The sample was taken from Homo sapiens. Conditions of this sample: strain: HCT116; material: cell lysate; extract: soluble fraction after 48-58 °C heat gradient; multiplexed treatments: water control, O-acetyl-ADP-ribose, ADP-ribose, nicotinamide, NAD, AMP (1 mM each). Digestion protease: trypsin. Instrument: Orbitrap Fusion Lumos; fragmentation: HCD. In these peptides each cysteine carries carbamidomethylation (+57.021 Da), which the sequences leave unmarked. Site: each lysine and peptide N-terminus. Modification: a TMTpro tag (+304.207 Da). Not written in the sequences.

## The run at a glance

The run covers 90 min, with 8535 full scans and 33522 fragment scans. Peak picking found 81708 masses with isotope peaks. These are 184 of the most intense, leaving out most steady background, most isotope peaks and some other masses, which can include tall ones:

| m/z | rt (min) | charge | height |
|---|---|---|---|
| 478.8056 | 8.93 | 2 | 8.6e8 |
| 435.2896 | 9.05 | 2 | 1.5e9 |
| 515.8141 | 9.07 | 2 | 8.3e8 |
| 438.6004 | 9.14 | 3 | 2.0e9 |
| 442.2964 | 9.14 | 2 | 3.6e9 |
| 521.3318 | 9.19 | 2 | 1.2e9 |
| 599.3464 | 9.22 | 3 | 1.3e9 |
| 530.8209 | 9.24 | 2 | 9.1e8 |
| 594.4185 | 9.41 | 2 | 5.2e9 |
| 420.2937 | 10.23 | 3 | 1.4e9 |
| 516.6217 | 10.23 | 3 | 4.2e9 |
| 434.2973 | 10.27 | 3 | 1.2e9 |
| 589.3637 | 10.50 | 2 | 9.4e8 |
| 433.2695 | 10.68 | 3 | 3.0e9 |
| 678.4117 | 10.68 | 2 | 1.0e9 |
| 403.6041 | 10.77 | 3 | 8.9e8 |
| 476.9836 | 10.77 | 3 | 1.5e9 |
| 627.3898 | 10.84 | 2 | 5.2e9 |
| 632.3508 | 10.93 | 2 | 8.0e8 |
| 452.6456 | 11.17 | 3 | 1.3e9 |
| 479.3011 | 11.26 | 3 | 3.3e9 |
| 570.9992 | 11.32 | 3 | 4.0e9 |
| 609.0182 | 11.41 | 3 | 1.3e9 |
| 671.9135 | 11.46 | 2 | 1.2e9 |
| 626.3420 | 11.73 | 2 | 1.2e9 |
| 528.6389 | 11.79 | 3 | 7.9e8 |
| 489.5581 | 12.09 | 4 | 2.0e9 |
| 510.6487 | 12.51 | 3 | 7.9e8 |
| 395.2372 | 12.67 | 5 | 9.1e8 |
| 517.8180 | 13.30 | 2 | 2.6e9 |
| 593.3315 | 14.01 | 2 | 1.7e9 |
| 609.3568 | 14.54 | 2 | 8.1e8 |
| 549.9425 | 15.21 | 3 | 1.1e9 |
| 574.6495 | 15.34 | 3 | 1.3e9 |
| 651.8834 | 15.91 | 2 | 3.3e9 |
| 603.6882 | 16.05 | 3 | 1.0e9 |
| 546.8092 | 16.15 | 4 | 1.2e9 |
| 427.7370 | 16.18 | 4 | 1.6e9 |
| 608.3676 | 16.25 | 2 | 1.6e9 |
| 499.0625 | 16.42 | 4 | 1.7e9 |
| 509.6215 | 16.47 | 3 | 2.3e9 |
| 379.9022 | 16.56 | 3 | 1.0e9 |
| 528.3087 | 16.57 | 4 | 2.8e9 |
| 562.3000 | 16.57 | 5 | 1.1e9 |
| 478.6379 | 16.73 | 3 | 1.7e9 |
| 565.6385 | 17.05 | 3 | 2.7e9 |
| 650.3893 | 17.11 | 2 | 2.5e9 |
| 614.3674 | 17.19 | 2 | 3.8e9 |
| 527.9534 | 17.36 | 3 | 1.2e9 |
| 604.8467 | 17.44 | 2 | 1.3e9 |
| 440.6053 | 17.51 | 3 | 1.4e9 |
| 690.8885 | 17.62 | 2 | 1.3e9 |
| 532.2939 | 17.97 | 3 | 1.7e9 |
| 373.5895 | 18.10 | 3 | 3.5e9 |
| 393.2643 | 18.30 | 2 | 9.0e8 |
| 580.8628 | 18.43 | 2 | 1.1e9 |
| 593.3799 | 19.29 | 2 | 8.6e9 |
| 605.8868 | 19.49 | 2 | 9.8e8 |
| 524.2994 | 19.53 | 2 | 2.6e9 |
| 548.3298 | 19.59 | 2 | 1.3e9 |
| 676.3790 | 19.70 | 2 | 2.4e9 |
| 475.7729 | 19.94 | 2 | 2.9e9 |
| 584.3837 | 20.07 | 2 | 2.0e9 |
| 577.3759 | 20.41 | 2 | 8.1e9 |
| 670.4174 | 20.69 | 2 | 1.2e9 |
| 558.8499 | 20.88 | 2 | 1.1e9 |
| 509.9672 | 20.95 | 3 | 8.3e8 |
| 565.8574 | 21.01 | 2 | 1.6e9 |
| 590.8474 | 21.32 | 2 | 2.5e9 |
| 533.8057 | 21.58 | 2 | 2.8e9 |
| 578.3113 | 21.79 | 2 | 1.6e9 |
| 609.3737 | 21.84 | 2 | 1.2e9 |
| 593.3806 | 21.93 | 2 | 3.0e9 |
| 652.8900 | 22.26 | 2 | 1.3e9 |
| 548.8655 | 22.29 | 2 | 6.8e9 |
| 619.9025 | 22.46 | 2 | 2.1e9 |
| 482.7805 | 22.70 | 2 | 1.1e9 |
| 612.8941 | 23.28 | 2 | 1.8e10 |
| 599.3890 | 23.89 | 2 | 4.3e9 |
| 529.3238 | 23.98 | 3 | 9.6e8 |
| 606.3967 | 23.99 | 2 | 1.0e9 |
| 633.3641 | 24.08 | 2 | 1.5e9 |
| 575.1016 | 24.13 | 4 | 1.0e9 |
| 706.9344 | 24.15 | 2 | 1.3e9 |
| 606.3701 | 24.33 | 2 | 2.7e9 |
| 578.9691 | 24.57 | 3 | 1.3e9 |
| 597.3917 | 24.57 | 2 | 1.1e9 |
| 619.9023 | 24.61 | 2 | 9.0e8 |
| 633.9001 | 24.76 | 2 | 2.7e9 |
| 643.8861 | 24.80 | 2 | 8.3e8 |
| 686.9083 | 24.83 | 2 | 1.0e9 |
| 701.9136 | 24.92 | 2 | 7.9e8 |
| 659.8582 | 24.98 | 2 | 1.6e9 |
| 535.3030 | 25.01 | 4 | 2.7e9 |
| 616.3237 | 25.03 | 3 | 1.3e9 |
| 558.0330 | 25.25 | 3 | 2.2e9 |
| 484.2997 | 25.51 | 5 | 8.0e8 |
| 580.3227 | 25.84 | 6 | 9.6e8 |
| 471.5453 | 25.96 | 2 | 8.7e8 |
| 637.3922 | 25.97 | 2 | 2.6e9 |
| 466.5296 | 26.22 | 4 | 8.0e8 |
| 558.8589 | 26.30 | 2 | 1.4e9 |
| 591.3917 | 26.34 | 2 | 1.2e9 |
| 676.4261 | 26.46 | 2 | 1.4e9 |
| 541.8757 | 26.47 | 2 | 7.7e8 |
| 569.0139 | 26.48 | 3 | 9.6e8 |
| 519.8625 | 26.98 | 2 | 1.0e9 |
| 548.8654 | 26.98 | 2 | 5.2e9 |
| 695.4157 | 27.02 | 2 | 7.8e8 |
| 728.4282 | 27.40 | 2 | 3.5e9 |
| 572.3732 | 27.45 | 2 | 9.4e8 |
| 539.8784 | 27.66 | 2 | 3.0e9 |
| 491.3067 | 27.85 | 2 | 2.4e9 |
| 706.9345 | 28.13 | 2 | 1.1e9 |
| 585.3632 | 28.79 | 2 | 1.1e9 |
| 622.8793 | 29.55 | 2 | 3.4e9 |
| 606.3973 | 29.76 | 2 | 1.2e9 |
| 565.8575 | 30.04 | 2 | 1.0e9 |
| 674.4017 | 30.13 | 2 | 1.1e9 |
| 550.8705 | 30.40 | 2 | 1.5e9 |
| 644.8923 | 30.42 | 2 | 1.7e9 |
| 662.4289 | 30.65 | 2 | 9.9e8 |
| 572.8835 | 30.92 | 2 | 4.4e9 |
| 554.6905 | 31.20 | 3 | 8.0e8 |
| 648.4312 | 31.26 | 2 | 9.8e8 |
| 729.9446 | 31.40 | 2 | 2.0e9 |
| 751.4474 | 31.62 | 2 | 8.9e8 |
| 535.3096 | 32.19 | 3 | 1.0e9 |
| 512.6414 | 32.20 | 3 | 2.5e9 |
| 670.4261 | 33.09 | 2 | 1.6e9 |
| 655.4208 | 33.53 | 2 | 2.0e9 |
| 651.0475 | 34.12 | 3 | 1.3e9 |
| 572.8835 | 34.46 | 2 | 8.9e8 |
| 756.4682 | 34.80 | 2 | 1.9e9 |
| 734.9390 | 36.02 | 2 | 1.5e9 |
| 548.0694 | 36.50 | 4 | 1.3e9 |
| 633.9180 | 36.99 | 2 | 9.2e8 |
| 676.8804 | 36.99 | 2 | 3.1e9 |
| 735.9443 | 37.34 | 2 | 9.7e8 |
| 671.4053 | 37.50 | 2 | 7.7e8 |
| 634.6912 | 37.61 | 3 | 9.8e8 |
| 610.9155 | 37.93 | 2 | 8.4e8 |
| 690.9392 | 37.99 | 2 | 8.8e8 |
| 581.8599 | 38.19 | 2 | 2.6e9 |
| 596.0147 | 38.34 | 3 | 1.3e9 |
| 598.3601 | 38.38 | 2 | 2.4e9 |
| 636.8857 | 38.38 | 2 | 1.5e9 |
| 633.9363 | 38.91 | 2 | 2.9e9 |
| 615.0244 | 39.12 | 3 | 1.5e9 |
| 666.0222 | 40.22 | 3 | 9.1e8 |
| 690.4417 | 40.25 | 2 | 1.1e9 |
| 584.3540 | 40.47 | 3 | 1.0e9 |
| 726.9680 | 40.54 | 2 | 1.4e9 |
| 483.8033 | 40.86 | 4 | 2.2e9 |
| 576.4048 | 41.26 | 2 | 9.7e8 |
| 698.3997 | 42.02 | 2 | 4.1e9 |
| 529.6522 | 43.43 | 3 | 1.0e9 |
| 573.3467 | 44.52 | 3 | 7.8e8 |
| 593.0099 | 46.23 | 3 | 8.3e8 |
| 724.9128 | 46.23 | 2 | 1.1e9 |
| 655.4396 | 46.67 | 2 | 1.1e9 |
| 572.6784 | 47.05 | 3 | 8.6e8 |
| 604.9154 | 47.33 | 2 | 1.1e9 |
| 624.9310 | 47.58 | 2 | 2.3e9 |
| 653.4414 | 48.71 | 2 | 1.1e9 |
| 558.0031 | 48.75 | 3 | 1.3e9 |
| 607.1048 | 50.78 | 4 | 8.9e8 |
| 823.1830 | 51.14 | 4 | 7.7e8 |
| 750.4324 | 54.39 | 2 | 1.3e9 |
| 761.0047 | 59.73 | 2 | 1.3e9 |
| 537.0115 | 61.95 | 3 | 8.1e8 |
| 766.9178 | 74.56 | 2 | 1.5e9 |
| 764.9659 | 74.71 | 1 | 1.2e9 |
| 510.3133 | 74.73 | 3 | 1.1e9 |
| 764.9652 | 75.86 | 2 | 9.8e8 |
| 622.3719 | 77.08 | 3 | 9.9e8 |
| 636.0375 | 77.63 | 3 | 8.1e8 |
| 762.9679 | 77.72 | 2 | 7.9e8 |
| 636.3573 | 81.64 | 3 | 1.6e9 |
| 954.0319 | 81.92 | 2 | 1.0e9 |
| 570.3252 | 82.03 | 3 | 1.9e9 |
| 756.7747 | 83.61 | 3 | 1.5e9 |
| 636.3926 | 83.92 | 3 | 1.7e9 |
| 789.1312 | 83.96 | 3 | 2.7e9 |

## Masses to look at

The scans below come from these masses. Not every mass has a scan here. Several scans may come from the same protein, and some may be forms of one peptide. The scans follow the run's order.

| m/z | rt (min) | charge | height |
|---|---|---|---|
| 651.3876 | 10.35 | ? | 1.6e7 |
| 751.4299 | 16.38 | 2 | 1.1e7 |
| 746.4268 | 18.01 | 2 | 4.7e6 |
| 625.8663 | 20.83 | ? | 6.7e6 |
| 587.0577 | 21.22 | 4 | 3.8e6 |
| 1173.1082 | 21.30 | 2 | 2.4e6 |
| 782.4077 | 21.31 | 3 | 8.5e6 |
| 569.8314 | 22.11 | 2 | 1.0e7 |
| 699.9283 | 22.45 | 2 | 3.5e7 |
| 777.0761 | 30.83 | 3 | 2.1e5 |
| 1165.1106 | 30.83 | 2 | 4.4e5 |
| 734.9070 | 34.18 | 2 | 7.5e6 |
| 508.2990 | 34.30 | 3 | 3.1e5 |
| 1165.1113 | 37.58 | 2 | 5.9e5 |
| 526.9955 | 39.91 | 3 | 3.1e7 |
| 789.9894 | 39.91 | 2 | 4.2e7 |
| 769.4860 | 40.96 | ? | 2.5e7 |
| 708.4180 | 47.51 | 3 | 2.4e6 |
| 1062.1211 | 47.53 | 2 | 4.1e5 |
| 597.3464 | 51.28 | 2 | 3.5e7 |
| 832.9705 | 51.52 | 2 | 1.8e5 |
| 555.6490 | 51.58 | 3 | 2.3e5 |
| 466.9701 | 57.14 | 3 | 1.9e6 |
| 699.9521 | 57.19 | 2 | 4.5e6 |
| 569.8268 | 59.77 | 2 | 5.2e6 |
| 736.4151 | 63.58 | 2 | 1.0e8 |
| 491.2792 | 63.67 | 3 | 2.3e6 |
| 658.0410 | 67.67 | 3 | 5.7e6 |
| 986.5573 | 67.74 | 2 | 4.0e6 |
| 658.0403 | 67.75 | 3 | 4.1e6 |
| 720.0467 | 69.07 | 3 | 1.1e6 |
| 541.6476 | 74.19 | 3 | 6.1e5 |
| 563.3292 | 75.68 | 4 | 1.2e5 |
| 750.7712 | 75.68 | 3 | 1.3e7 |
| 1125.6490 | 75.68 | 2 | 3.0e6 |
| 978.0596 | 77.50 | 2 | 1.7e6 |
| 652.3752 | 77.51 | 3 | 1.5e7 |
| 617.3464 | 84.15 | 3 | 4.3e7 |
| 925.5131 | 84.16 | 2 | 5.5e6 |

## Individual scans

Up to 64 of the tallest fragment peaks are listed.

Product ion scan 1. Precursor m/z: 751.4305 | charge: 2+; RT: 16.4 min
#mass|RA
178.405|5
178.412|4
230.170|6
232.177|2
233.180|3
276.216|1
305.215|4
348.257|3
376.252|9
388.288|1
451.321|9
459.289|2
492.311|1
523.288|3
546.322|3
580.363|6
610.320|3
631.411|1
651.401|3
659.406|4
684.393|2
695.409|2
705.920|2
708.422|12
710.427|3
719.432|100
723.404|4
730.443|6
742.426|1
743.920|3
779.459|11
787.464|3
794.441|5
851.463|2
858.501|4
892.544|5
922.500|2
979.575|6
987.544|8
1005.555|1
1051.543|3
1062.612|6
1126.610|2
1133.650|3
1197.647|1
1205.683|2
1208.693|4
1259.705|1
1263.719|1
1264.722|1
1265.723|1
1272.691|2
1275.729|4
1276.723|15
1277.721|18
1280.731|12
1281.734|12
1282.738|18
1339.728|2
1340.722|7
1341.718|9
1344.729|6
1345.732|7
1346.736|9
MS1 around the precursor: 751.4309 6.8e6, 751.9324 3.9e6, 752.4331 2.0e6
Fragment matches: 451.321 = y1; 580.363 = y2; 651.401 = y3; 708.422 = y4; 779.459 = y5; 892.544 = y6; 979.575 = y7; 1126.610 = y8; 376.252 = b1; 523.288 = b2; 610.320 = b3; 723.404 = b4; 794.441 = b5; 851.463 = b6; 922.500 = b7; 1051.543 = b8; 1062.612 = y8-CH4SO; 459.289 = b2-CH4SO; 546.322 = b3-CH4SO; 659.406 = b4-CH4SO; 730.443 = b5-CH4SO; 787.464 = b6-CH4SO; 858.501 = b7-CH4SO; 987.544 = b8-CH4SO; 348.257 = a1; 695.409 = a4; 719.432 = precursor-CH4SO++; 742.426 = precursor-H2O++; 305.215 = cleaved tag
Putative IDs:
1) AM[+15.9949]SLAGAEK (high, 99%)

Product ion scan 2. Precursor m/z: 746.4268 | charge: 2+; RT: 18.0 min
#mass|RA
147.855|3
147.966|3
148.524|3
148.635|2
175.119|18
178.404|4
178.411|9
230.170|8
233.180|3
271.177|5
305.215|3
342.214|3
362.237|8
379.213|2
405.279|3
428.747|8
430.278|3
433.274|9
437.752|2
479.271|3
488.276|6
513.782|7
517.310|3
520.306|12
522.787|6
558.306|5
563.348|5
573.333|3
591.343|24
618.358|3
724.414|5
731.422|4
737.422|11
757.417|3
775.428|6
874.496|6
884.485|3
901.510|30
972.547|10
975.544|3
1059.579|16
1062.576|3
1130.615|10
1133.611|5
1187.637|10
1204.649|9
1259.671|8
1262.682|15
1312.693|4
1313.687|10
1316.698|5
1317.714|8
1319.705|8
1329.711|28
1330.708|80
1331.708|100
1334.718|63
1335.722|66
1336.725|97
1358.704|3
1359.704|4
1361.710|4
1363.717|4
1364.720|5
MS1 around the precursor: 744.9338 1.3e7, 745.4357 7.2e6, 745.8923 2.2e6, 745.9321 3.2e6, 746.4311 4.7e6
Fragment matches: 175.119 = y1; 430.278 = y4; 517.310 = y5; 618.358 = y6; 901.510 = y9; 972.547 = y10; 1059.579 = y11; 1130.615 = y12; 362.237 = b1; 433.274 = b2; 520.306 = b3; 591.343 = b4; 775.428 = b6; 874.496 = b7; 975.544 = b8; 1062.576 = b9; 1133.611 = b10; 1204.649 = b11; 271.177 = y2-NH3; 342.214 = y3-NH3; 884.485 = y9-NH3; 573.333 = b4-H2O; 757.417 = b6-H2O; 405.279 = a2; 563.348 = a4; 737.422 = precursor-H2O++; 305.215 = cleaved tag
Putative IDs:
1) GASAPSVTSAALR (high, 99%)

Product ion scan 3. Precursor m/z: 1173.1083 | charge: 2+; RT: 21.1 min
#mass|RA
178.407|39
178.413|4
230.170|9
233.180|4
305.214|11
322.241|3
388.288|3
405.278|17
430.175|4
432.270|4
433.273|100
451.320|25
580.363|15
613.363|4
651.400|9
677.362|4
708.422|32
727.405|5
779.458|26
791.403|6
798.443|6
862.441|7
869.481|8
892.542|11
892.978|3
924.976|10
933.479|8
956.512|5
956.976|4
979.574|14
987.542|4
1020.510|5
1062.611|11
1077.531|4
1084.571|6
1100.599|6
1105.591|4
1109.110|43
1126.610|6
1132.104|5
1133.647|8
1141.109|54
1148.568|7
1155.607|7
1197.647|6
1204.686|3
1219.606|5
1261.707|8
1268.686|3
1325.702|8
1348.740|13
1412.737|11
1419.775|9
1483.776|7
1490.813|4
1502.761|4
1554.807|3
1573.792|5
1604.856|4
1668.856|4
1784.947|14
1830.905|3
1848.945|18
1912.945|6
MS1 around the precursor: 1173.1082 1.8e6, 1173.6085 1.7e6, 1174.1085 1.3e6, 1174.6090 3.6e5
Compared with scan 1, the neutral mass is about 843.36 Da heavier. The peaks in common include scan 1's y1, y2, y3, y4, y5, y6, y7 and y8. Moved by the same mass: that scan's b1 to 1219.606 (b10 here).
Fragment matches: 451.320 = y1; 580.363 = y2; 651.400 = y3; 708.422 = y4; 779.458 = y5; 892.542 = y6; 979.574 = y7; 1126.610 = y8; 1197.647 = y9; 1268.686 = y10; 1325.702 = y11; 1412.737 = y12; 1483.776 = y13; 1554.807 = y14; 1668.856 = y15; 1912.945 = y17; 956.976 = y17++; 433.273 = b1; 677.362 = b3; 791.403 = b4; 862.441 = b5; 933.479 = b6; 1020.510 = b7; 1077.531 = b8; 1148.568 = b9; 1219.606 = b10; 1062.611 = y8-CH4SO; 1133.647 = y9-CH4SO; 1204.686 = y10-CH4SO; 1261.707 = y11-CH4SO; 1348.740 = y12-CH4SO; 1419.775 = y13-CH4SO; 1490.813 = y14-CH4SO; 1604.856 = y15-CH4SO; 1848.945 = y17-CH4SO; 924.976 = y17-CH4SO++; 613.363 = b3-CH4SO; 727.405 = b4-CH4SO; 798.443 = b5-CH4SO; 869.481 = b6-CH4SO; 956.512 = b7-CH4SO; 1084.571 = b9-CH4SO; 1155.607 = b10-CH4SO; 1502.761 = b13-CH4SO; 1573.792 = b14-CH4SO; 1830.905 = b17-CH4SO; 405.278 = a1; 1141.109 = precursor-CH4SO++; 430.175 = internal-PM[+15.9949]NA; 305.214 = cleaved tag
Putative IDs:
1) QPM[+15.9949]NAASGAAM[+15.9949]SLAGAEK (high, 99%)

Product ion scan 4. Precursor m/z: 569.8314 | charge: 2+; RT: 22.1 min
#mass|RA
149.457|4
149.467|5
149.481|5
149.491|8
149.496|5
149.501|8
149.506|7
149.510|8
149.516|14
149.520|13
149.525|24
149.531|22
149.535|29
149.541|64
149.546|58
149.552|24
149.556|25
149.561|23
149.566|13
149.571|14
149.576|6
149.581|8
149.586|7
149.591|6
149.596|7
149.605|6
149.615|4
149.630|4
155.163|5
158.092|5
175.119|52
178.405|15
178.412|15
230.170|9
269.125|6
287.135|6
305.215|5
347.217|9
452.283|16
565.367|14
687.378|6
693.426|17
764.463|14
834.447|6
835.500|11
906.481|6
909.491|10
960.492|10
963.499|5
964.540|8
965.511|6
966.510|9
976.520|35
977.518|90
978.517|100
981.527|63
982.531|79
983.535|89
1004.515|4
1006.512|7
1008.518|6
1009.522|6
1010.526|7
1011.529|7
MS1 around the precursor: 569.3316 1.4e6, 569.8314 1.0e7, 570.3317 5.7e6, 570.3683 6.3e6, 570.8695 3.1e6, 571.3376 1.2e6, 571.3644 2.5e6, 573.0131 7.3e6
Fragment matches: 175.119 = y1; 687.378 = y6; 452.283 = b1; 565.367 = b2; 693.426 = b3; 764.463 = b4; 835.500 = b5; 964.540 = b6; 158.092 = y1-NH3; 287.135 = y2-NH3; 305.215 = cleaved tag
Putative IDs:
1) FLQAAER (medium, 80%)
2) none of these (very low, 20%)

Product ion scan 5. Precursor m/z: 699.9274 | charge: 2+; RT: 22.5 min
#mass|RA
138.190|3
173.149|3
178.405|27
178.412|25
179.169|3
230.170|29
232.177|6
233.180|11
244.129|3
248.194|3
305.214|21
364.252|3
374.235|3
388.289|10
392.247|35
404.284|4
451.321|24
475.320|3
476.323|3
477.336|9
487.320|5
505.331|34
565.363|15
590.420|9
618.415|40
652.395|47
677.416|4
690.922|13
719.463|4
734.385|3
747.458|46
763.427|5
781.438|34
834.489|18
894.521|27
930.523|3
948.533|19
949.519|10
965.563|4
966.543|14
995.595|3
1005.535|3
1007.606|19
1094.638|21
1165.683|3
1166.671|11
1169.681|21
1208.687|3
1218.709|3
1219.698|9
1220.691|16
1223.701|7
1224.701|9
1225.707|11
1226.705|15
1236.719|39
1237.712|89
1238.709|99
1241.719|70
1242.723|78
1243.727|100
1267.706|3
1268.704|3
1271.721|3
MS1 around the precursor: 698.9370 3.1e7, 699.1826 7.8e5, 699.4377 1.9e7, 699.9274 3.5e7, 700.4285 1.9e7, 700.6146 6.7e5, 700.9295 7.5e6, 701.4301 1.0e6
Fragment matches: 451.321 = y1; 565.363 = y2; 652.395 = y3; 781.438 = y4; 894.521 = y5; 1007.606 = y6; 392.247 = b1; 505.331 = b2; 618.415 = b3; 747.458 = b4; 834.489 = b5; 948.533 = b6; 763.427 = y4-H2O; 487.320 = b2-H2O; 930.523 = b6-H2O; 364.252 = a1; 477.336 = a2; 590.420 = a3; 719.463 = a4; 690.922 = precursor-H2O++; 305.214 = cleaved tag
Putative IDs:
1) SLLESNK (high, 99%)

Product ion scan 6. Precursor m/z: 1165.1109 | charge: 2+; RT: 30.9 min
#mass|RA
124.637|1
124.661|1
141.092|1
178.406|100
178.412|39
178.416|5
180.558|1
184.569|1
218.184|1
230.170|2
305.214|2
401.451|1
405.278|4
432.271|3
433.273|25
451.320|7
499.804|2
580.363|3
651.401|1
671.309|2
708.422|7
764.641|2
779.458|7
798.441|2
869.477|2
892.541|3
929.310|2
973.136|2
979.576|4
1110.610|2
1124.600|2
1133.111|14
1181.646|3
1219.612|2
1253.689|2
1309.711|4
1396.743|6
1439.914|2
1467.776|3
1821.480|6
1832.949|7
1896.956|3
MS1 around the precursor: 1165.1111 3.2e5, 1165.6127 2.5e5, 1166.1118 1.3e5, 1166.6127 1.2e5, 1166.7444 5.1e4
Compared with scan 3, this peptide measures about 15.99 Da lighter. Shared peaks include scan 3's b10, y1, y2, y3, y4, y5, y6 and y7. Moved by the same mass: that scan's y8 to 1110.610, y9 to 1181.646, y11 to 1309.711, y12 to 1396.743, y13 to 1467.776.
Fragment matches: 451.320 = y1; 580.363 = y2; 651.401 = y3; 708.422 = y4; 779.458 = y5; 892.541 = y6; 979.576 = y7; 1110.610 = y8; 1181.646 = y9; 1309.711 = y11; 1396.743 = y12; 1467.776 = y13; 1896.956 = y17; 433.273 = b1; 1219.612 = b10; 1832.949 = y17-CH4SO; 798.441 = b5-CH4SO; 869.477 = b6-CH4SO; 405.278 = a1; 1133.111 = precursor-CH4SO++; 305.214 = cleaved tag
Putative IDs:
1) QPM[+15.9949]NAASGAAMSLAGAEK (high, 99%)

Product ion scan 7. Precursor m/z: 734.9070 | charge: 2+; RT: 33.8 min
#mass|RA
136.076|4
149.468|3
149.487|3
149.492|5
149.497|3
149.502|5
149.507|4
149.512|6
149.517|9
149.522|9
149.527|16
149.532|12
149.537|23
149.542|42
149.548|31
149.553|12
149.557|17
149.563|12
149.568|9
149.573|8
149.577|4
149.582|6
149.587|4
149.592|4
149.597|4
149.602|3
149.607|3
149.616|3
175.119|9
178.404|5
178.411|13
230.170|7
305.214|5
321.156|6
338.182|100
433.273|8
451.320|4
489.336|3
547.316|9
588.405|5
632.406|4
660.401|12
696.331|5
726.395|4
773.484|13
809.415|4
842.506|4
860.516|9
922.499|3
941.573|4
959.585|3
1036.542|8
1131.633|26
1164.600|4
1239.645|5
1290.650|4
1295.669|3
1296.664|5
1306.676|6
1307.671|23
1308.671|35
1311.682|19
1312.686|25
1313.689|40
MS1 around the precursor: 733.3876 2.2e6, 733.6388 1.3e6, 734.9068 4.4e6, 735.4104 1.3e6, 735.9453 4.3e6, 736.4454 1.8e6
Fragment matches: 175.119 = y1; 338.182 = y2; 696.331 = y6; 809.415 = y7; 922.499 = y8; 1036.542 = y9; 433.273 = b1; 547.316 = b2; 660.401 = b3; 773.484 = b4; 860.516 = b5; 959.585 = b6; 1131.633 = b8; 321.156 = y2-NH3; 842.506 = b5-H2O; 941.573 = b6-H2O; 632.406 = a3; 726.395 = precursor-NH3++; 136.076 = Imm-Y; 305.214 = cleaved tag
Putative IDs:
1) QNLLSVGDYR (high, 99%)

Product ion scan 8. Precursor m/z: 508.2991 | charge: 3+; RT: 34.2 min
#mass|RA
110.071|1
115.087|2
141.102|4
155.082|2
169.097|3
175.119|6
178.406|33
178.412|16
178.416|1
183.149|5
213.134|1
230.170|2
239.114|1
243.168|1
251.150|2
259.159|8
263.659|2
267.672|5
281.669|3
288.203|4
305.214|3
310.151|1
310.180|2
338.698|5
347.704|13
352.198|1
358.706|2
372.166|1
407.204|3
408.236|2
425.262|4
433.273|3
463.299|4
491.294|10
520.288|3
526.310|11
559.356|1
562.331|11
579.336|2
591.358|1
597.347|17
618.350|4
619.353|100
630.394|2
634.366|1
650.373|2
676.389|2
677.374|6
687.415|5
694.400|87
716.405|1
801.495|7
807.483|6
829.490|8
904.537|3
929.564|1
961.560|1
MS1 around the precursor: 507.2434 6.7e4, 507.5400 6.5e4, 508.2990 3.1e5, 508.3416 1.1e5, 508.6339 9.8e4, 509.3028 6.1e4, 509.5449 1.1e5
Fragment matches: 175.119 = y1; 288.203 = y2; 425.262 = y3; 213.134 = y3++; 526.310 = y4; 263.659 = y4++; 597.347 = y5; 694.400 = y6; 347.704 = y6++; 807.483 = y7; 904.537 = y8; 961.560 = y9; 491.294 = b1; 562.331 = b2; 619.353 = b3; 716.405 = b4; 829.490 = b5; 618.350 = b9++; 408.236 = y3-NH3; 579.336 = y5-H2O; 676.389 = y6-H2O; 677.374 = y6-NH3; 338.698 = y6-H2O++; 463.299 = a1; 591.358 = a3; 801.495 = a5; 141.102 = internal-PA-CO; 155.082 = internal-GP; 169.097 = internal-PA; 239.114 = internal-TH; 251.150 = internal-HL; 310.151 = internal-ATH; 352.198 = internal-THL; 407.204 = internal-PATH; 520.288 = internal-PATHL; 110.071 = Imm-H; 305.214 = cleaved tag
Putative IDs:
1) WAGPLPATHLR (high, 99%)

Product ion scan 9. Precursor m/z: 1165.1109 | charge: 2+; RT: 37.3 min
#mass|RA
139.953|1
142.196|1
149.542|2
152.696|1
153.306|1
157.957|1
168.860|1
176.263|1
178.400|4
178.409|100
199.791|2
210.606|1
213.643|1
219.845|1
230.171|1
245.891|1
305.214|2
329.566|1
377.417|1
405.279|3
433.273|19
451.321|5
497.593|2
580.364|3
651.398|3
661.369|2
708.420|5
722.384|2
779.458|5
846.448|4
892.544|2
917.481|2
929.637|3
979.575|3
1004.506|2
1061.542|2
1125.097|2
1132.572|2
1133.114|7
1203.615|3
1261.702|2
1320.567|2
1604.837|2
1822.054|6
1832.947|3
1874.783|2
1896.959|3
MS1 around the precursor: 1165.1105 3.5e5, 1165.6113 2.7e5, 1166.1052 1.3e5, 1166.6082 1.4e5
Same precursor as scan 6, but 6 min later. A modification may sit on another residue here, which would move the fragments between the two sites. Recurring here: scan 6's y1, y2, y3, y4, y5, y6, y7 and y17.
Fragment matches: 451.321 = y1; 580.364 = y2; 651.398 = y3; 708.420 = y4; 779.458 = y5; 892.544 = y6; 979.575 = y7; 1896.959 = y17; 433.273 = b1; 661.369 = b3; 846.448 = b5; 917.481 = b6; 1004.506 = b7; 1061.542 = b8; 1132.572 = b9; 1203.615 = b10; 1261.702 = y11-CH4SO; 1832.947 = y17-CH4SO; 405.279 = a1; 1133.114 = precursor-CH4SO++; 305.214 = cleaved tag
Putative IDs:
1) QPMNAASGAAM[+15.9949]SLAGAEK (high, 99%)

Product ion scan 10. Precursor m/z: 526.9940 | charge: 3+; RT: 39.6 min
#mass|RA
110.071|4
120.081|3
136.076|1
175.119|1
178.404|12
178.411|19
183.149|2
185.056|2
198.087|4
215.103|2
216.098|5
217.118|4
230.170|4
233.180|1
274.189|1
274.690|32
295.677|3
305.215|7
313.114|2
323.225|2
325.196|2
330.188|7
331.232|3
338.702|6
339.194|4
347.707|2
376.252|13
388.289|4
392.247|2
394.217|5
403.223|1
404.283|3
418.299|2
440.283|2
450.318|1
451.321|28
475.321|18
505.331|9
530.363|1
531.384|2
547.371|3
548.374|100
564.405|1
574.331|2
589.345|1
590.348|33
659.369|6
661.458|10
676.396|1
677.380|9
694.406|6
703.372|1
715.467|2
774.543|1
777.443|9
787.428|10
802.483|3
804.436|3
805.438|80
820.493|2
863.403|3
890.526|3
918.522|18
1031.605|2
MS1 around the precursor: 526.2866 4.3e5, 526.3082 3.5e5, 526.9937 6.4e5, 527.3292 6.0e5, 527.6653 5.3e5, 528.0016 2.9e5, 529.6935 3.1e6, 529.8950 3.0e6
Fragment matches: 451.321 = y1; 548.374 = y2; 274.690 = y2++; 661.458 = y3; 331.232 = y3++; 774.543 = y4; 376.252 = b1; 475.321 = b2; 590.348 = b3; 677.380 = b4; 805.438 = b5; 918.522 = b6; 1031.605 = b7; 530.363 = y2-H2O; 659.369 = b4-H2O; 787.428 = b5-H2O; 777.443 = a5; 890.526 = a6; 198.087 = internal-SQ-H2O; 215.103 = internal-VD; 216.098 = internal-SQ; 305.215 = cleaved tag
Putative IDs:
1) AVDSQILPK (high, 99%)

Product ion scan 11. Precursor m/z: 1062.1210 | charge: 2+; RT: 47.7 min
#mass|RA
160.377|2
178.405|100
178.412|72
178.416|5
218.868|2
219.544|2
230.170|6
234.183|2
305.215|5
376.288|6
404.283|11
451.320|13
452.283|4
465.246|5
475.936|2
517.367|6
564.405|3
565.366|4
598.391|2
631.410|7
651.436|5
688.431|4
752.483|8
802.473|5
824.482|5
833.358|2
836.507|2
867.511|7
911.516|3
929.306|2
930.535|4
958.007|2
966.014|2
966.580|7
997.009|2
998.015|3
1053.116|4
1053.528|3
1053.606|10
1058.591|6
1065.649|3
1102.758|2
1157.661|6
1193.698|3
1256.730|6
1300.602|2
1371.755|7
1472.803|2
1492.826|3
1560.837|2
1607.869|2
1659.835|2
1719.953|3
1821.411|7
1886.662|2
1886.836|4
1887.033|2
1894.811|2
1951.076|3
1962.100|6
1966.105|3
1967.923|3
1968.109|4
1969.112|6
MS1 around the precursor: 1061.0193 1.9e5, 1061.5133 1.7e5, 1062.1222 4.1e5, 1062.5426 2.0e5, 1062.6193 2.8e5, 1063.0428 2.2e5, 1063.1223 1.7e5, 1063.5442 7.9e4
Fragment matches: 451.320 = y1; 564.405 = y2; 651.436 = y3; 752.483 = y4; 867.511 = y5; 966.580 = y6; 1065.649 = y7; 1193.698 = y8; 1492.826 = y11; 1719.953 = y13; 404.283 = b1; 517.367 = b2; 631.410 = b3; 688.431 = b4; 802.473 = b5; 930.535 = b6; 1058.591 = b7; 1157.661 = b8; 1256.730 = b9; 1371.755 = b10; 1472.803 = b11; 376.288 = a1; 1053.116 = precursor-H2O++; 1053.606 = precursor-NH3++; 305.215 = cleaved tag
Putative IDs:
1) VLNGNQQVVDTSLK (high, 99%)

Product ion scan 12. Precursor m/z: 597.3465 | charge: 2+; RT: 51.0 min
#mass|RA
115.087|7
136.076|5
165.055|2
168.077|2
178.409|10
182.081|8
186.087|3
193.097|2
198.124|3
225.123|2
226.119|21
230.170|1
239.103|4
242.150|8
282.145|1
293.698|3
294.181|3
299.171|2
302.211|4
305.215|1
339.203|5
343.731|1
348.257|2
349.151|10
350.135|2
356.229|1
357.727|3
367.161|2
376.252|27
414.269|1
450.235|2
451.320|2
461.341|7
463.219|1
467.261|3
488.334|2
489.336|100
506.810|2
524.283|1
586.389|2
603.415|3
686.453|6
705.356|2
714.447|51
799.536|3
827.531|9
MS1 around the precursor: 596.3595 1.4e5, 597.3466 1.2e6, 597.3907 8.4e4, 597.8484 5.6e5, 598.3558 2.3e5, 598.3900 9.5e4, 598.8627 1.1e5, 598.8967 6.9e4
Fragment matches: 182.081 = y1; 239.103 = y2; 367.161 = y3; 705.356 = y6; 376.252 = b1; 489.336 = b2; 586.389 = b3; 714.447 = b4; 827.531 = b5; 349.151 = y3-H2O; 350.135 = y3-NH3; 463.219 = y4-NH3; 348.257 = a1; 461.341 = a2; 686.453 = a4; 799.536 = a5; 186.087 = internal-QG; 198.124 = internal-PQ-CO; 226.119 = internal-PQ; 242.150 = internal-QL; 299.171 = internal-LQG; 339.203 = internal-IPQ; 467.261 = internal-PQLQ; 524.283 = internal-PQLQG; 136.076 = Imm-Y; 305.215 = cleaved tag
Putative IDs:
1) AIPQLQGY (high, 99%)

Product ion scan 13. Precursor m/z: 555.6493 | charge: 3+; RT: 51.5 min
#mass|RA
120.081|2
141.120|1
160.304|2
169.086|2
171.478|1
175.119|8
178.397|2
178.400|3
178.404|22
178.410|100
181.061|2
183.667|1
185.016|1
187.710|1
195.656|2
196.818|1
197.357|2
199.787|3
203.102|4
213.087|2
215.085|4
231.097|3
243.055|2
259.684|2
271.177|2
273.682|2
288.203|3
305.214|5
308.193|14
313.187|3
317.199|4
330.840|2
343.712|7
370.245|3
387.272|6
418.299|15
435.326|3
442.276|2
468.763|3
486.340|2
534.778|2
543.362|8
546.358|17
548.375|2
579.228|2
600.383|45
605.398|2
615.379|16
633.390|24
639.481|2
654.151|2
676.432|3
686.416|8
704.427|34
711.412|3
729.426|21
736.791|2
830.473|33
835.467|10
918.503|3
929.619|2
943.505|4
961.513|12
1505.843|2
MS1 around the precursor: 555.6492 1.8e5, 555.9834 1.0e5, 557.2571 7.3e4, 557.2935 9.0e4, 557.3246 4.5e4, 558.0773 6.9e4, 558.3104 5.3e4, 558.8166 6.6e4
Fragment matches: 175.119 = y1; 288.203 = y2; 387.272 = y3; 486.340 = y4; 543.362 = y5; 600.383 = y6; 729.426 = y7; 830.473 = y8; 961.513 = y9; 418.299 = b1; 546.358 = b2; 633.390 = b3; 704.427 = b4; 835.467 = b5; 271.177 = y2-NH3; 370.245 = y3-NH3; 711.412 = y7-H2O; 943.505 = y9-H2O; 615.379 = b3-H2O; 686.416 = b4-H2O; 918.503 = b6-H2O; 605.398 = a3; 676.432 = a4; 203.102 = internal-TE-CO; 213.087 = internal-TE-H2O; 231.097 = internal-TE; 313.187 = internal-GGVV; 305.214 = cleaved tag
Putative IDs:
1) LQSAMTEGGVVLR (high, 99%)

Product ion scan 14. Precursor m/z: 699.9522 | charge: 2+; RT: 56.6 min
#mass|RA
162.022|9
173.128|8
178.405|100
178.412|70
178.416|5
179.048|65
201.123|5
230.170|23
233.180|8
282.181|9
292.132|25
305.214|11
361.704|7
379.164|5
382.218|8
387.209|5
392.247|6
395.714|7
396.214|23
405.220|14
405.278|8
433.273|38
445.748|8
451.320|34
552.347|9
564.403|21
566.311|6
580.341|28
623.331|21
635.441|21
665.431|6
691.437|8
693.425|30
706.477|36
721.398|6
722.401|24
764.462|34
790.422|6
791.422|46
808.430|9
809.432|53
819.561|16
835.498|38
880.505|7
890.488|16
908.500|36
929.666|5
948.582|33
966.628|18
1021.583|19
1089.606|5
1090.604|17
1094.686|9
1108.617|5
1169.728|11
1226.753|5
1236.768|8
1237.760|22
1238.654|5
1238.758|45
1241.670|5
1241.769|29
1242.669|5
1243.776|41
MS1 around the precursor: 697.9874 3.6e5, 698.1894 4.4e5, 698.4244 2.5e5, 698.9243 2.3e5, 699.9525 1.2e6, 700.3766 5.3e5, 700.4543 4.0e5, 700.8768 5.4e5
Fragment matches: 451.320 = y1; 564.403 = y2; 635.441 = y3; 706.477 = y4; 819.561 = y5; 966.628 = y6; 433.273 = b1; 580.341 = b2; 693.425 = b3; 764.462 = b4; 835.498 = b5; 948.582 = b6; 405.278 = a1; 552.347 = a2; 665.431 = a3; 691.437 = precursor-NH3++; 305.214 = cleaved tag
Putative IDs:
1) QFIAAIK (high, 99%)

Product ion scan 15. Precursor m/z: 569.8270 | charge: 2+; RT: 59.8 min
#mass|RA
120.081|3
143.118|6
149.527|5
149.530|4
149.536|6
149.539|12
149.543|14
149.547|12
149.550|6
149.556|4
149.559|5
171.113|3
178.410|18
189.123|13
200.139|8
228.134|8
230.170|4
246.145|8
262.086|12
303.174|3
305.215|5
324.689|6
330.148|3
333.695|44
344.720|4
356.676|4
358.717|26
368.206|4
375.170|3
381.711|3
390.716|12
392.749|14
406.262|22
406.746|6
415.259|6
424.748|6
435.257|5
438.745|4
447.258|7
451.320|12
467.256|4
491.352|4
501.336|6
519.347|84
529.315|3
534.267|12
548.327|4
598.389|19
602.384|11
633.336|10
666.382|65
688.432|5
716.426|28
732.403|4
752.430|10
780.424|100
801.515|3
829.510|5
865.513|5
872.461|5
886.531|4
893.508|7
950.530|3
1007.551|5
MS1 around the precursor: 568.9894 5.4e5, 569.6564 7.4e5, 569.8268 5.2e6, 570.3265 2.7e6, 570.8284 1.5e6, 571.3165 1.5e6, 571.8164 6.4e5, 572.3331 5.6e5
Fragment matches: 189.123 = y2; 246.145 = y3; 406.262 = b1; 519.347 = b2; 666.382 = b3; 780.424 = b4; 893.508 = b5; 950.530 = b6; 1007.551 = b7; 171.113 = y2-H2O; 228.134 = y3-H2O; 501.336 = b2-H2O; 602.384 = b3-CH4SO; 716.426 = b4-CH4SO; 829.510 = b5-CH4SO; 886.531 = b6-CH4SO; 491.352 = a2; 752.430 = a4; 865.513 = a5; 262.086 = internal-M[+15.9949]N; 375.170 = internal-LM[+15.9949]N; 305.215 = cleaved tag
Putative IDs:
1) TLM[+15.9949]NLGGL (high, 99%)

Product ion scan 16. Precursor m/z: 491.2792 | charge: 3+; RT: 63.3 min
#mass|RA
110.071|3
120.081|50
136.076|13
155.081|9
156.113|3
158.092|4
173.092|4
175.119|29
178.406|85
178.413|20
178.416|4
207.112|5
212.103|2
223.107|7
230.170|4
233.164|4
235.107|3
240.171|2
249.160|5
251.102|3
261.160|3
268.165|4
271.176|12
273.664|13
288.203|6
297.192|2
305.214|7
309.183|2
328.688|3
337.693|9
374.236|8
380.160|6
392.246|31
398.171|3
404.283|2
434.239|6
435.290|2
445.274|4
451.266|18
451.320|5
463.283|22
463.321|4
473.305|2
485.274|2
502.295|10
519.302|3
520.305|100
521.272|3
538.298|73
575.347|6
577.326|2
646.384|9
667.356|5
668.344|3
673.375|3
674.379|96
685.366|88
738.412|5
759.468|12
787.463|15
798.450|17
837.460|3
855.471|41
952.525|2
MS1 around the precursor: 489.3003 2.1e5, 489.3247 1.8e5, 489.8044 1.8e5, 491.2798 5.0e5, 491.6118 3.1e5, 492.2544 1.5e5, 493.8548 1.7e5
Fragment matches: 175.119 = y1; 288.203 = y2; 451.266 = y3; 538.298 = y4; 685.366 = y5; 798.450 = y6; 855.471 = y7; 952.525 = y8; 392.246 = b1; 463.283 = b2; 520.305 = b3; 674.379 = b5; 787.463 = b6; 158.092 = y1-NH3; 271.176 = y2-NH3; 434.239 = y3-NH3; 521.272 = y4-NH3; 667.356 = y5-H2O; 668.344 = y5-NH3; 837.460 = y7-H2O; 445.274 = b2-H2O; 502.295 = b3-H2O; 435.290 = a2; 646.384 = a5; 759.468 = a6; 485.274 = precursor-H2O+++; 155.081 = internal-GP; 207.112 = internal-FS-CO; 212.103 = internal-GPG; 223.107 = internal-SY-CO; 233.164 = internal-LF-CO; 235.107 = internal-FS; 251.102 = internal-SY; 261.160 = internal-LF; 268.165 = internal-PGL; 380.160 = internal-FSY-H2O; 398.171 = internal-FSY; 120.081 = Imm-F; 136.076 = Imm-Y; 305.214 = cleaved tag
Putative IDs:
1) SAGPGLFSYIR (high, 99%)

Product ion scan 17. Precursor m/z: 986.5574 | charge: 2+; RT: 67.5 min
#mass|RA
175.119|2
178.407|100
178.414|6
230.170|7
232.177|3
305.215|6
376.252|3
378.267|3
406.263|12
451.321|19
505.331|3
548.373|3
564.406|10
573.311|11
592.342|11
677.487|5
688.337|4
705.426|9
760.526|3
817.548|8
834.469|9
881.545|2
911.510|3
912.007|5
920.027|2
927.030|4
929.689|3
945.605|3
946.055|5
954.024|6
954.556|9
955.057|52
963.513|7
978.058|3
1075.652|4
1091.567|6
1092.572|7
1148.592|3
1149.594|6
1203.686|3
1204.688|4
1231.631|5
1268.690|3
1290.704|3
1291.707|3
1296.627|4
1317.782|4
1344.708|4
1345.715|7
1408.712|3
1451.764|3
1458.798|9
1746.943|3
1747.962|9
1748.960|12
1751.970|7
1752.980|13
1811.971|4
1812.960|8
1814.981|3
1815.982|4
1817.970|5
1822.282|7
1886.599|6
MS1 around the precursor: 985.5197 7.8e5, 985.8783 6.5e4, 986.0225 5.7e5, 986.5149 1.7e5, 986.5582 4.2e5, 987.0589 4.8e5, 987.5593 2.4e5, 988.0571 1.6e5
Fragment matches: 451.321 = y1; 564.406 = y2; 677.487 = y3; 881.545 = y5; 406.263 = b1; 592.342 = b2; 705.426 = b3; 834.469 = b4; 963.513 = b5; 1091.567 = b6; 1148.592 = b7; 1408.712 = b9; 760.526 = y4-CH4SO; 817.548 = y5-CH4SO; 945.605 = y6-CH4SO; 1203.686 = y8-CH4SO; 1231.631 = b8-CH4SO; 1344.708 = b9-CH4SO; 378.267 = a1; 954.556 = precursor-CH4SO++; 305.215 = cleaved tag; 1092.572 = b6 iso1; 1204.688 = y8-CH4SO iso1
Putative IDs:
1) TWLEEQGM[+15.9949]ILK (high, 99%)

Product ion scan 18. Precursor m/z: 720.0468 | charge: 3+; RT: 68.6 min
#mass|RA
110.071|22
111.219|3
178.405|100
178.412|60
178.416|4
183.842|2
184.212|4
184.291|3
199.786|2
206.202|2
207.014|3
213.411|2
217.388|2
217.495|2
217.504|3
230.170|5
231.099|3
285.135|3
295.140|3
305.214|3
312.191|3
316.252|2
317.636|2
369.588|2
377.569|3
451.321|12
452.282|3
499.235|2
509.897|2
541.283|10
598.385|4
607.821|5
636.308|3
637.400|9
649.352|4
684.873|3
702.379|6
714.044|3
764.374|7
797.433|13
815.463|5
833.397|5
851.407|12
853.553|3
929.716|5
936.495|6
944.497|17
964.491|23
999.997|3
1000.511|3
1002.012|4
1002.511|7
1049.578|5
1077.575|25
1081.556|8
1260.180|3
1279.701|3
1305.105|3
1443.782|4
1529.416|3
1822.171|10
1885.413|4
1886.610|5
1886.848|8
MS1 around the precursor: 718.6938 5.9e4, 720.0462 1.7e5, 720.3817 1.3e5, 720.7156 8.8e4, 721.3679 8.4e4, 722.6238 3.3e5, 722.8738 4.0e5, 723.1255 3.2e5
Fragment matches: 451.321 = y1; 637.400 = y2; 797.433 = y3; 944.497 = y4; 1081.556 = y5; 541.283 = y5++; 649.352 = b3; 764.374 = b4; 851.407 = b5; 964.491 = b6; 1077.575 = b7; 607.821 = b8++; 833.397 = b5-H2O; 936.495 = a6; 1049.578 = a7; 714.044 = precursor-H2O+++; 110.071 = Imm-H; 305.214 = cleaved tag
Putative IDs:
1) QTDDSLIHFCWK (high, 99%)

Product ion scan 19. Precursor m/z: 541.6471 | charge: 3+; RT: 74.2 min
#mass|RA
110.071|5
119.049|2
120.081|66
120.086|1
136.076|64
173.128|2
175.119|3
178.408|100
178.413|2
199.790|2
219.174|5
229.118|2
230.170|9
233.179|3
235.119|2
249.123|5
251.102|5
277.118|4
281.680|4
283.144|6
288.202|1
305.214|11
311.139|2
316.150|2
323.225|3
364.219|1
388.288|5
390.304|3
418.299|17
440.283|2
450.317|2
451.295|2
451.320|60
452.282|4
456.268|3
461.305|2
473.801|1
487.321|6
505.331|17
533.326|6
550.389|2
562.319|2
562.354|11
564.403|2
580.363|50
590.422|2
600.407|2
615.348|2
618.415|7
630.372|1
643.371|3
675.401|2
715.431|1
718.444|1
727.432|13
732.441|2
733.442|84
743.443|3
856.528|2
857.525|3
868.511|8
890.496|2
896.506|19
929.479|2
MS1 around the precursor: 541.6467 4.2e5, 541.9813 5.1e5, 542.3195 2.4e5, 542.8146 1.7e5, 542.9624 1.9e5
Fragment matches: 451.320 = y1; 580.363 = y2; 727.432 = y3; 364.219 = y3++; 890.496 = y4; 418.299 = b1; 505.331 = b2; 618.415 = b3; 733.442 = b4; 896.506 = b5; 562.354 = y2-H2O; 281.680 = y2-H2O++; 487.321 = b2-H2O; 600.407 = b3-H2O; 715.431 = b4-H2O; 390.304 = a1; 590.422 = a3; 868.511 = a5; 229.118 = internal-LD; 249.123 = internal-FE-CO; 277.118 = internal-FE; 283.144 = internal-YF-CO; 311.139 = internal-YF; 316.150 = internal-SLD; 120.081 = Imm-F; 136.076 = Imm-Y; 305.214 = cleaved tag
Putative IDs:
1) LSLDYFEK (high, 99%)

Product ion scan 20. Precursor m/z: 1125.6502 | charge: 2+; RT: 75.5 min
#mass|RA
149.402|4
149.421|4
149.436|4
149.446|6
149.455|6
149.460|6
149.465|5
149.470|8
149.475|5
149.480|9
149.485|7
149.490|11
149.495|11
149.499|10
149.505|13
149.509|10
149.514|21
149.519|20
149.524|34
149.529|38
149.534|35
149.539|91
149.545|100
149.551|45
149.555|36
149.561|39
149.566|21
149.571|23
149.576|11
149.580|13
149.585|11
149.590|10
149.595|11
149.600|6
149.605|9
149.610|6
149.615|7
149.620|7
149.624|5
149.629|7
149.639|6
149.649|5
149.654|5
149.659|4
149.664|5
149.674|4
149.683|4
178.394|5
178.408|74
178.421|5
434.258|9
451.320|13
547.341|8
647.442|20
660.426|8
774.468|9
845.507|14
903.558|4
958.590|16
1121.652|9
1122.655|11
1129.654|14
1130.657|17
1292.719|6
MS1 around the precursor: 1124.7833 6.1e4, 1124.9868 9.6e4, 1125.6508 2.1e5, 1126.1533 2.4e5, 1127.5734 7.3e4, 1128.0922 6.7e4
Fragment matches: 451.320 = y1; 647.442 = y3; 903.558 = y6; 1129.654 = y8; 1292.719 = y9; 434.258 = b1; 547.341 = b2; 660.426 = b3; 774.468 = b4; 845.507 = b5; 958.590 = b6; 1121.652 = b7; 1122.655 = b7 iso1; 1130.657 = y8 iso1
Putative IDs:
1) ELINALYPEGQAPVK (fairly high, 90%)

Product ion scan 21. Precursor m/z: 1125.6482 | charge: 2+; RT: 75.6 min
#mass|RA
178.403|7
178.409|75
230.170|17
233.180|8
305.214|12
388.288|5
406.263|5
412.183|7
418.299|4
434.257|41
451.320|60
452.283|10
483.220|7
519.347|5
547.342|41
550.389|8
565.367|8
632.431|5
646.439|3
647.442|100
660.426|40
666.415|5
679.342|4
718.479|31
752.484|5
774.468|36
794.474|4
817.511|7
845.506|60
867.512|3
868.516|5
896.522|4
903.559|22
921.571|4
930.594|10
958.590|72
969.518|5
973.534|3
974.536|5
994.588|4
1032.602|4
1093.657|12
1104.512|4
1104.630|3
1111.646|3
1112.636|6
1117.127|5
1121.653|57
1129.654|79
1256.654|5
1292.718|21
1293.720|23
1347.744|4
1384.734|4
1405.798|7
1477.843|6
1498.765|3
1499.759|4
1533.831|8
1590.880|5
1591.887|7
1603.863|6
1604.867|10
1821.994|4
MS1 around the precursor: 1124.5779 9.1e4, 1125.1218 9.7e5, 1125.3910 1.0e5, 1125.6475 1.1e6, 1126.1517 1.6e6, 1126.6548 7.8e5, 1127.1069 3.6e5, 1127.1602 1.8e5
The same precursor as scan 20 and at about the same time. The peaks in common include that scan's b5, b6, b7, y1, y3, y6, y8 and y9.
Fragment matches: 451.320 = y1; 550.389 = y2; 647.442 = y3; 718.479 = y4; 903.559 = y6; 1032.602 = y7; 1129.654 = y8; 1292.718 = y9; 1405.798 = y10; 1590.880 = y12; 434.257 = b1; 547.342 = b2; 660.426 = b3; 774.468 = b4; 845.506 = b5; 958.590 = b6; 1121.653 = b7; 1347.744 = b9; 1603.863 = b12; 1111.646 = y8-H2O; 1112.636 = y8-NH3; 1104.630 = b7-NH3; 406.263 = a1; 519.347 = a2; 632.431 = a3; 817.511 = a5; 930.594 = a6; 1093.657 = a7; 412.183 = internal-PEGQ; 483.220 = internal-PEGQA; 305.214 = cleaved tag; 1293.720 = y9 iso1; 1591.887 = y12 iso1; 1604.867 = b12 iso1
Putative IDs:
1) ELINALYPEGQAPVK (high, 99%)

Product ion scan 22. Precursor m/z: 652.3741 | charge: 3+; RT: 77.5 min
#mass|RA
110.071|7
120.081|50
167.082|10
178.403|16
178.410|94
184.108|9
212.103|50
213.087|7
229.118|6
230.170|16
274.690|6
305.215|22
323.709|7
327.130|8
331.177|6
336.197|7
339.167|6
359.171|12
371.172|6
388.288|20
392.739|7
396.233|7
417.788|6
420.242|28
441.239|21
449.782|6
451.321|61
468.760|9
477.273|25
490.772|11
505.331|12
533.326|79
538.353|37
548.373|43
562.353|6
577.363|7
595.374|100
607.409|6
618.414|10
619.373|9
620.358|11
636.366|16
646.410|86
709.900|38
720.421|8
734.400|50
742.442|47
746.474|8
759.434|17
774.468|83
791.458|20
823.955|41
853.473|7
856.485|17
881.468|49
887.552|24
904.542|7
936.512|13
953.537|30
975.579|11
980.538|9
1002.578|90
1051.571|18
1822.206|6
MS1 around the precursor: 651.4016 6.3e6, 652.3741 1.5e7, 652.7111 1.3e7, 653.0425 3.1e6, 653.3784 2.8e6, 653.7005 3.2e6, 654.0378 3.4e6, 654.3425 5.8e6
Fragment matches: 451.321 = y1; 538.353 = y2; 595.374 = y3; 742.442 = y4; 856.485 = y5; 953.537 = y6; 477.273 = y6++; 420.242 = b1; 533.326 = b2; 646.410 = b3; 774.468 = b4; 887.552 = b5; 1002.578 = b6; 577.363 = y3-H2O; 936.512 = y6-NH3; 468.760 = y6-NH3++; 759.434 = y11-H2O++; 505.331 = a2; 618.414 = a3; 746.474 = a4; 184.108 = internal-PN-CO; 212.103 = internal-PN; 213.087 = internal-DP; 229.118 = internal-ID; 327.130 = internal-DPN; 359.171 = internal-PNF; 120.081 = Imm-F; 305.215 = cleaved tag
Putative IDs:
1) DLLQIDPNFGSK (high, 99%)

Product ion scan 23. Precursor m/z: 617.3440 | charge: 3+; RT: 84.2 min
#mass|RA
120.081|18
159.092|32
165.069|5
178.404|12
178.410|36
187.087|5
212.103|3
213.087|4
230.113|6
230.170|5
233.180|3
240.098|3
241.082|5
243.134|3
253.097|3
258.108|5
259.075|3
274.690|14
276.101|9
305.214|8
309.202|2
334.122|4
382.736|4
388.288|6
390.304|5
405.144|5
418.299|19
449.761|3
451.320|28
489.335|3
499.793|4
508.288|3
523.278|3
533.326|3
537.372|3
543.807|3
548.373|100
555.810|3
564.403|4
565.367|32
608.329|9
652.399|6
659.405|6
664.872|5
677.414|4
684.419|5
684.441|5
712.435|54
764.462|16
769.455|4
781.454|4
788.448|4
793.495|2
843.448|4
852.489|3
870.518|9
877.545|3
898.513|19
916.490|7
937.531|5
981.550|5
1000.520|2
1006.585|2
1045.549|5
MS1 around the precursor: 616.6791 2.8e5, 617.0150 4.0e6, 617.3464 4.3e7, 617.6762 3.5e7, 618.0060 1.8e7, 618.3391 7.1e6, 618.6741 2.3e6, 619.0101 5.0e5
Fragment matches: 451.320 = y1; 548.373 = y2; 274.690 = y2++; 677.414 = y3; 418.299 = b1; 565.367 = b2; 712.435 = b3; 898.513 = b4; 1045.549 = b5; 659.405 = y3-H2O; 788.448 = y4-NH3; 981.550 = b5-CH4SO; 390.304 = a1; 537.372 = a2; 684.441 = a3; 870.518 = a4; 230.113 = internal-QE-CO; 240.098 = internal-QE-H2O; 258.108 = internal-QE; 276.101 = internal-M[+15.9949]Q; 334.122 = internal-WM[+15.9949]; 405.144 = internal-M[+15.9949]QE; 120.081 = Imm-F; 159.092 = Imm-W; 305.214 = cleaved tag
Putative IDs:
1) LFFWM[+15.9949]QEPK (high, 99%)

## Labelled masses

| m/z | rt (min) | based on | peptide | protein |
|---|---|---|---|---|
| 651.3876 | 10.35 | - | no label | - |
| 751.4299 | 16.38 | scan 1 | AM[+15.9949]SLAGAEK | SLC3A2 |
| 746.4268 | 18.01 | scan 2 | GASAPSVTSAALR | AKR7A2 |
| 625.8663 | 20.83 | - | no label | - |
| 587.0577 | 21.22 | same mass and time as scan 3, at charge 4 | QPM[+15.9949]NAASGAAM[+15.9949]SLAGAEK | SLC3A2 |
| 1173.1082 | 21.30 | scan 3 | QPM[+15.9949]NAASGAAM[+15.9949]SLAGAEK | SLC3A2 |
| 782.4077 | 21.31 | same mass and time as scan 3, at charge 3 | QPM[+15.9949]NAASGAAM[+15.9949]SLAGAEK | SLC3A2 |
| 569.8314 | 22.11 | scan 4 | FLQAAER (uncertain) | TAGLN2, if the peptide is right |
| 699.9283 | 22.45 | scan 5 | SLLESNK | SLC3A2 |
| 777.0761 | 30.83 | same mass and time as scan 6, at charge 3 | QPM[+15.9949]NAASGAAMSLAGAEK | SLC3A2 |
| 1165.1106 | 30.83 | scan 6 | QPM[+15.9949]NAASGAAMSLAGAEK | SLC3A2 |
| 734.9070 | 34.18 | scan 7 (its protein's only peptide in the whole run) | QNLLSVGDYR | SMARCA5 (rests on one peptide) |
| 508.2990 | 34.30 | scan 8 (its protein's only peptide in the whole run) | WAGPLPATHLR | MUTYH (rests on one peptide) |
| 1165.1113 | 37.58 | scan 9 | QPMNAASGAAM[+15.9949]SLAGAEK | SLC3A2 |
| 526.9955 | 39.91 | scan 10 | AVDSQILPK | RPL6 |
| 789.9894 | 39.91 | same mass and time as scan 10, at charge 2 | AVDSQILPK | RPL6 |
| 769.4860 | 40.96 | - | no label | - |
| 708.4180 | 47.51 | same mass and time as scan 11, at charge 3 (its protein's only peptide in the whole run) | VLNGNQQVVDTSLK | NUFIP2 (rests on one peptide) |
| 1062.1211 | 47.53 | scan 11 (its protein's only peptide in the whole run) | VLNGNQQVVDTSLK | NUFIP2 (rests on one peptide) |
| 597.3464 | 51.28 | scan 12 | AIPQLQGY | RPL6 |
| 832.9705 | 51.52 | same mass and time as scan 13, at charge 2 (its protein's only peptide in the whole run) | LQSAMTEGGVVLR | MRPL18 (rests on one peptide) |
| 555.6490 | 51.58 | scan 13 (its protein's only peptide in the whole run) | LQSAMTEGGVVLR | MRPL18 (rests on one peptide) |
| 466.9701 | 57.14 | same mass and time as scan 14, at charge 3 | QFIAAIK | ARHGAP27 |
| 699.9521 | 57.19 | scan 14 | QFIAAIK | ARHGAP27 |
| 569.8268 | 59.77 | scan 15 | TLM[+15.9949]NLGGL | TAGLN2 |
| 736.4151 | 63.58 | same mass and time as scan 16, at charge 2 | SAGPGLFSYIR | SLC3A2 |
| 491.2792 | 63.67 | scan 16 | SAGPGLFSYIR | SLC3A2 |
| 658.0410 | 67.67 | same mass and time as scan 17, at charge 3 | TWLEEQGM[+15.9949]ILK | LIG1 |
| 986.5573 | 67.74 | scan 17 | TWLEEQGM[+15.9949]ILK | LIG1 |
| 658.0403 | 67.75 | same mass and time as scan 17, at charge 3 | TWLEEQGM[+15.9949]ILK | LIG1 |
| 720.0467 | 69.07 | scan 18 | QTDDSLIHFCWK | ADRM1 |
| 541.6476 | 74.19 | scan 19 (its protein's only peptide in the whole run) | LSLDYFEK | ZC4H2 (rests on one peptide) |
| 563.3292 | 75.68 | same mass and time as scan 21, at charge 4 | ELINALYPEGQAPVK | TAGLN2 |
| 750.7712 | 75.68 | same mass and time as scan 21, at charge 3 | ELINALYPEGQAPVK | TAGLN2 |
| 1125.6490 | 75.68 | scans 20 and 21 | ELINALYPEGQAPVK | TAGLN2 |
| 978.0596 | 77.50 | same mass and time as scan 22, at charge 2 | DLLQIDPNFGSK | SLC3A2 |
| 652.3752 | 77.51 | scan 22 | DLLQIDPNFGSK | SLC3A2 |
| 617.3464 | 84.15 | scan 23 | LFFWM[+15.9949]QEPK | ADRM1 |
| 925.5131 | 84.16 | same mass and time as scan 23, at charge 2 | LFFWM[+15.9949]QEPK | ADRM1 |

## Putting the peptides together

- Scans 1, 3, 5, 6, 9, 16 and 22: 5 peptides of Amino acid transporter heavy chain SLC3A2 (SLC3A2, P08195). These scans cover residues 123-140, 276-287, 390-396 and 545-555 of its 630 residues.
- Scans 10 and 12: 2 peptides of Large ribosomal subunit protein eL6 (RPL6, Q02878). These scans cover residues 252-260 and 263-270 of its 288 residues.
- Scans 15, 20 and 21: 2 peptides of Transgelin-2 (TAGLN2, P37802). These scans cover residues 64-78 and 128-135 of its 199 residues. Scan 4 may belong here too.
- Scans 18 and 23: 2 peptides of Proteasomal ubiquitin receptor ADRM1 (ADRM1, Q16186). These scans cover residues 51-62 and 105-113 of its 407 residues.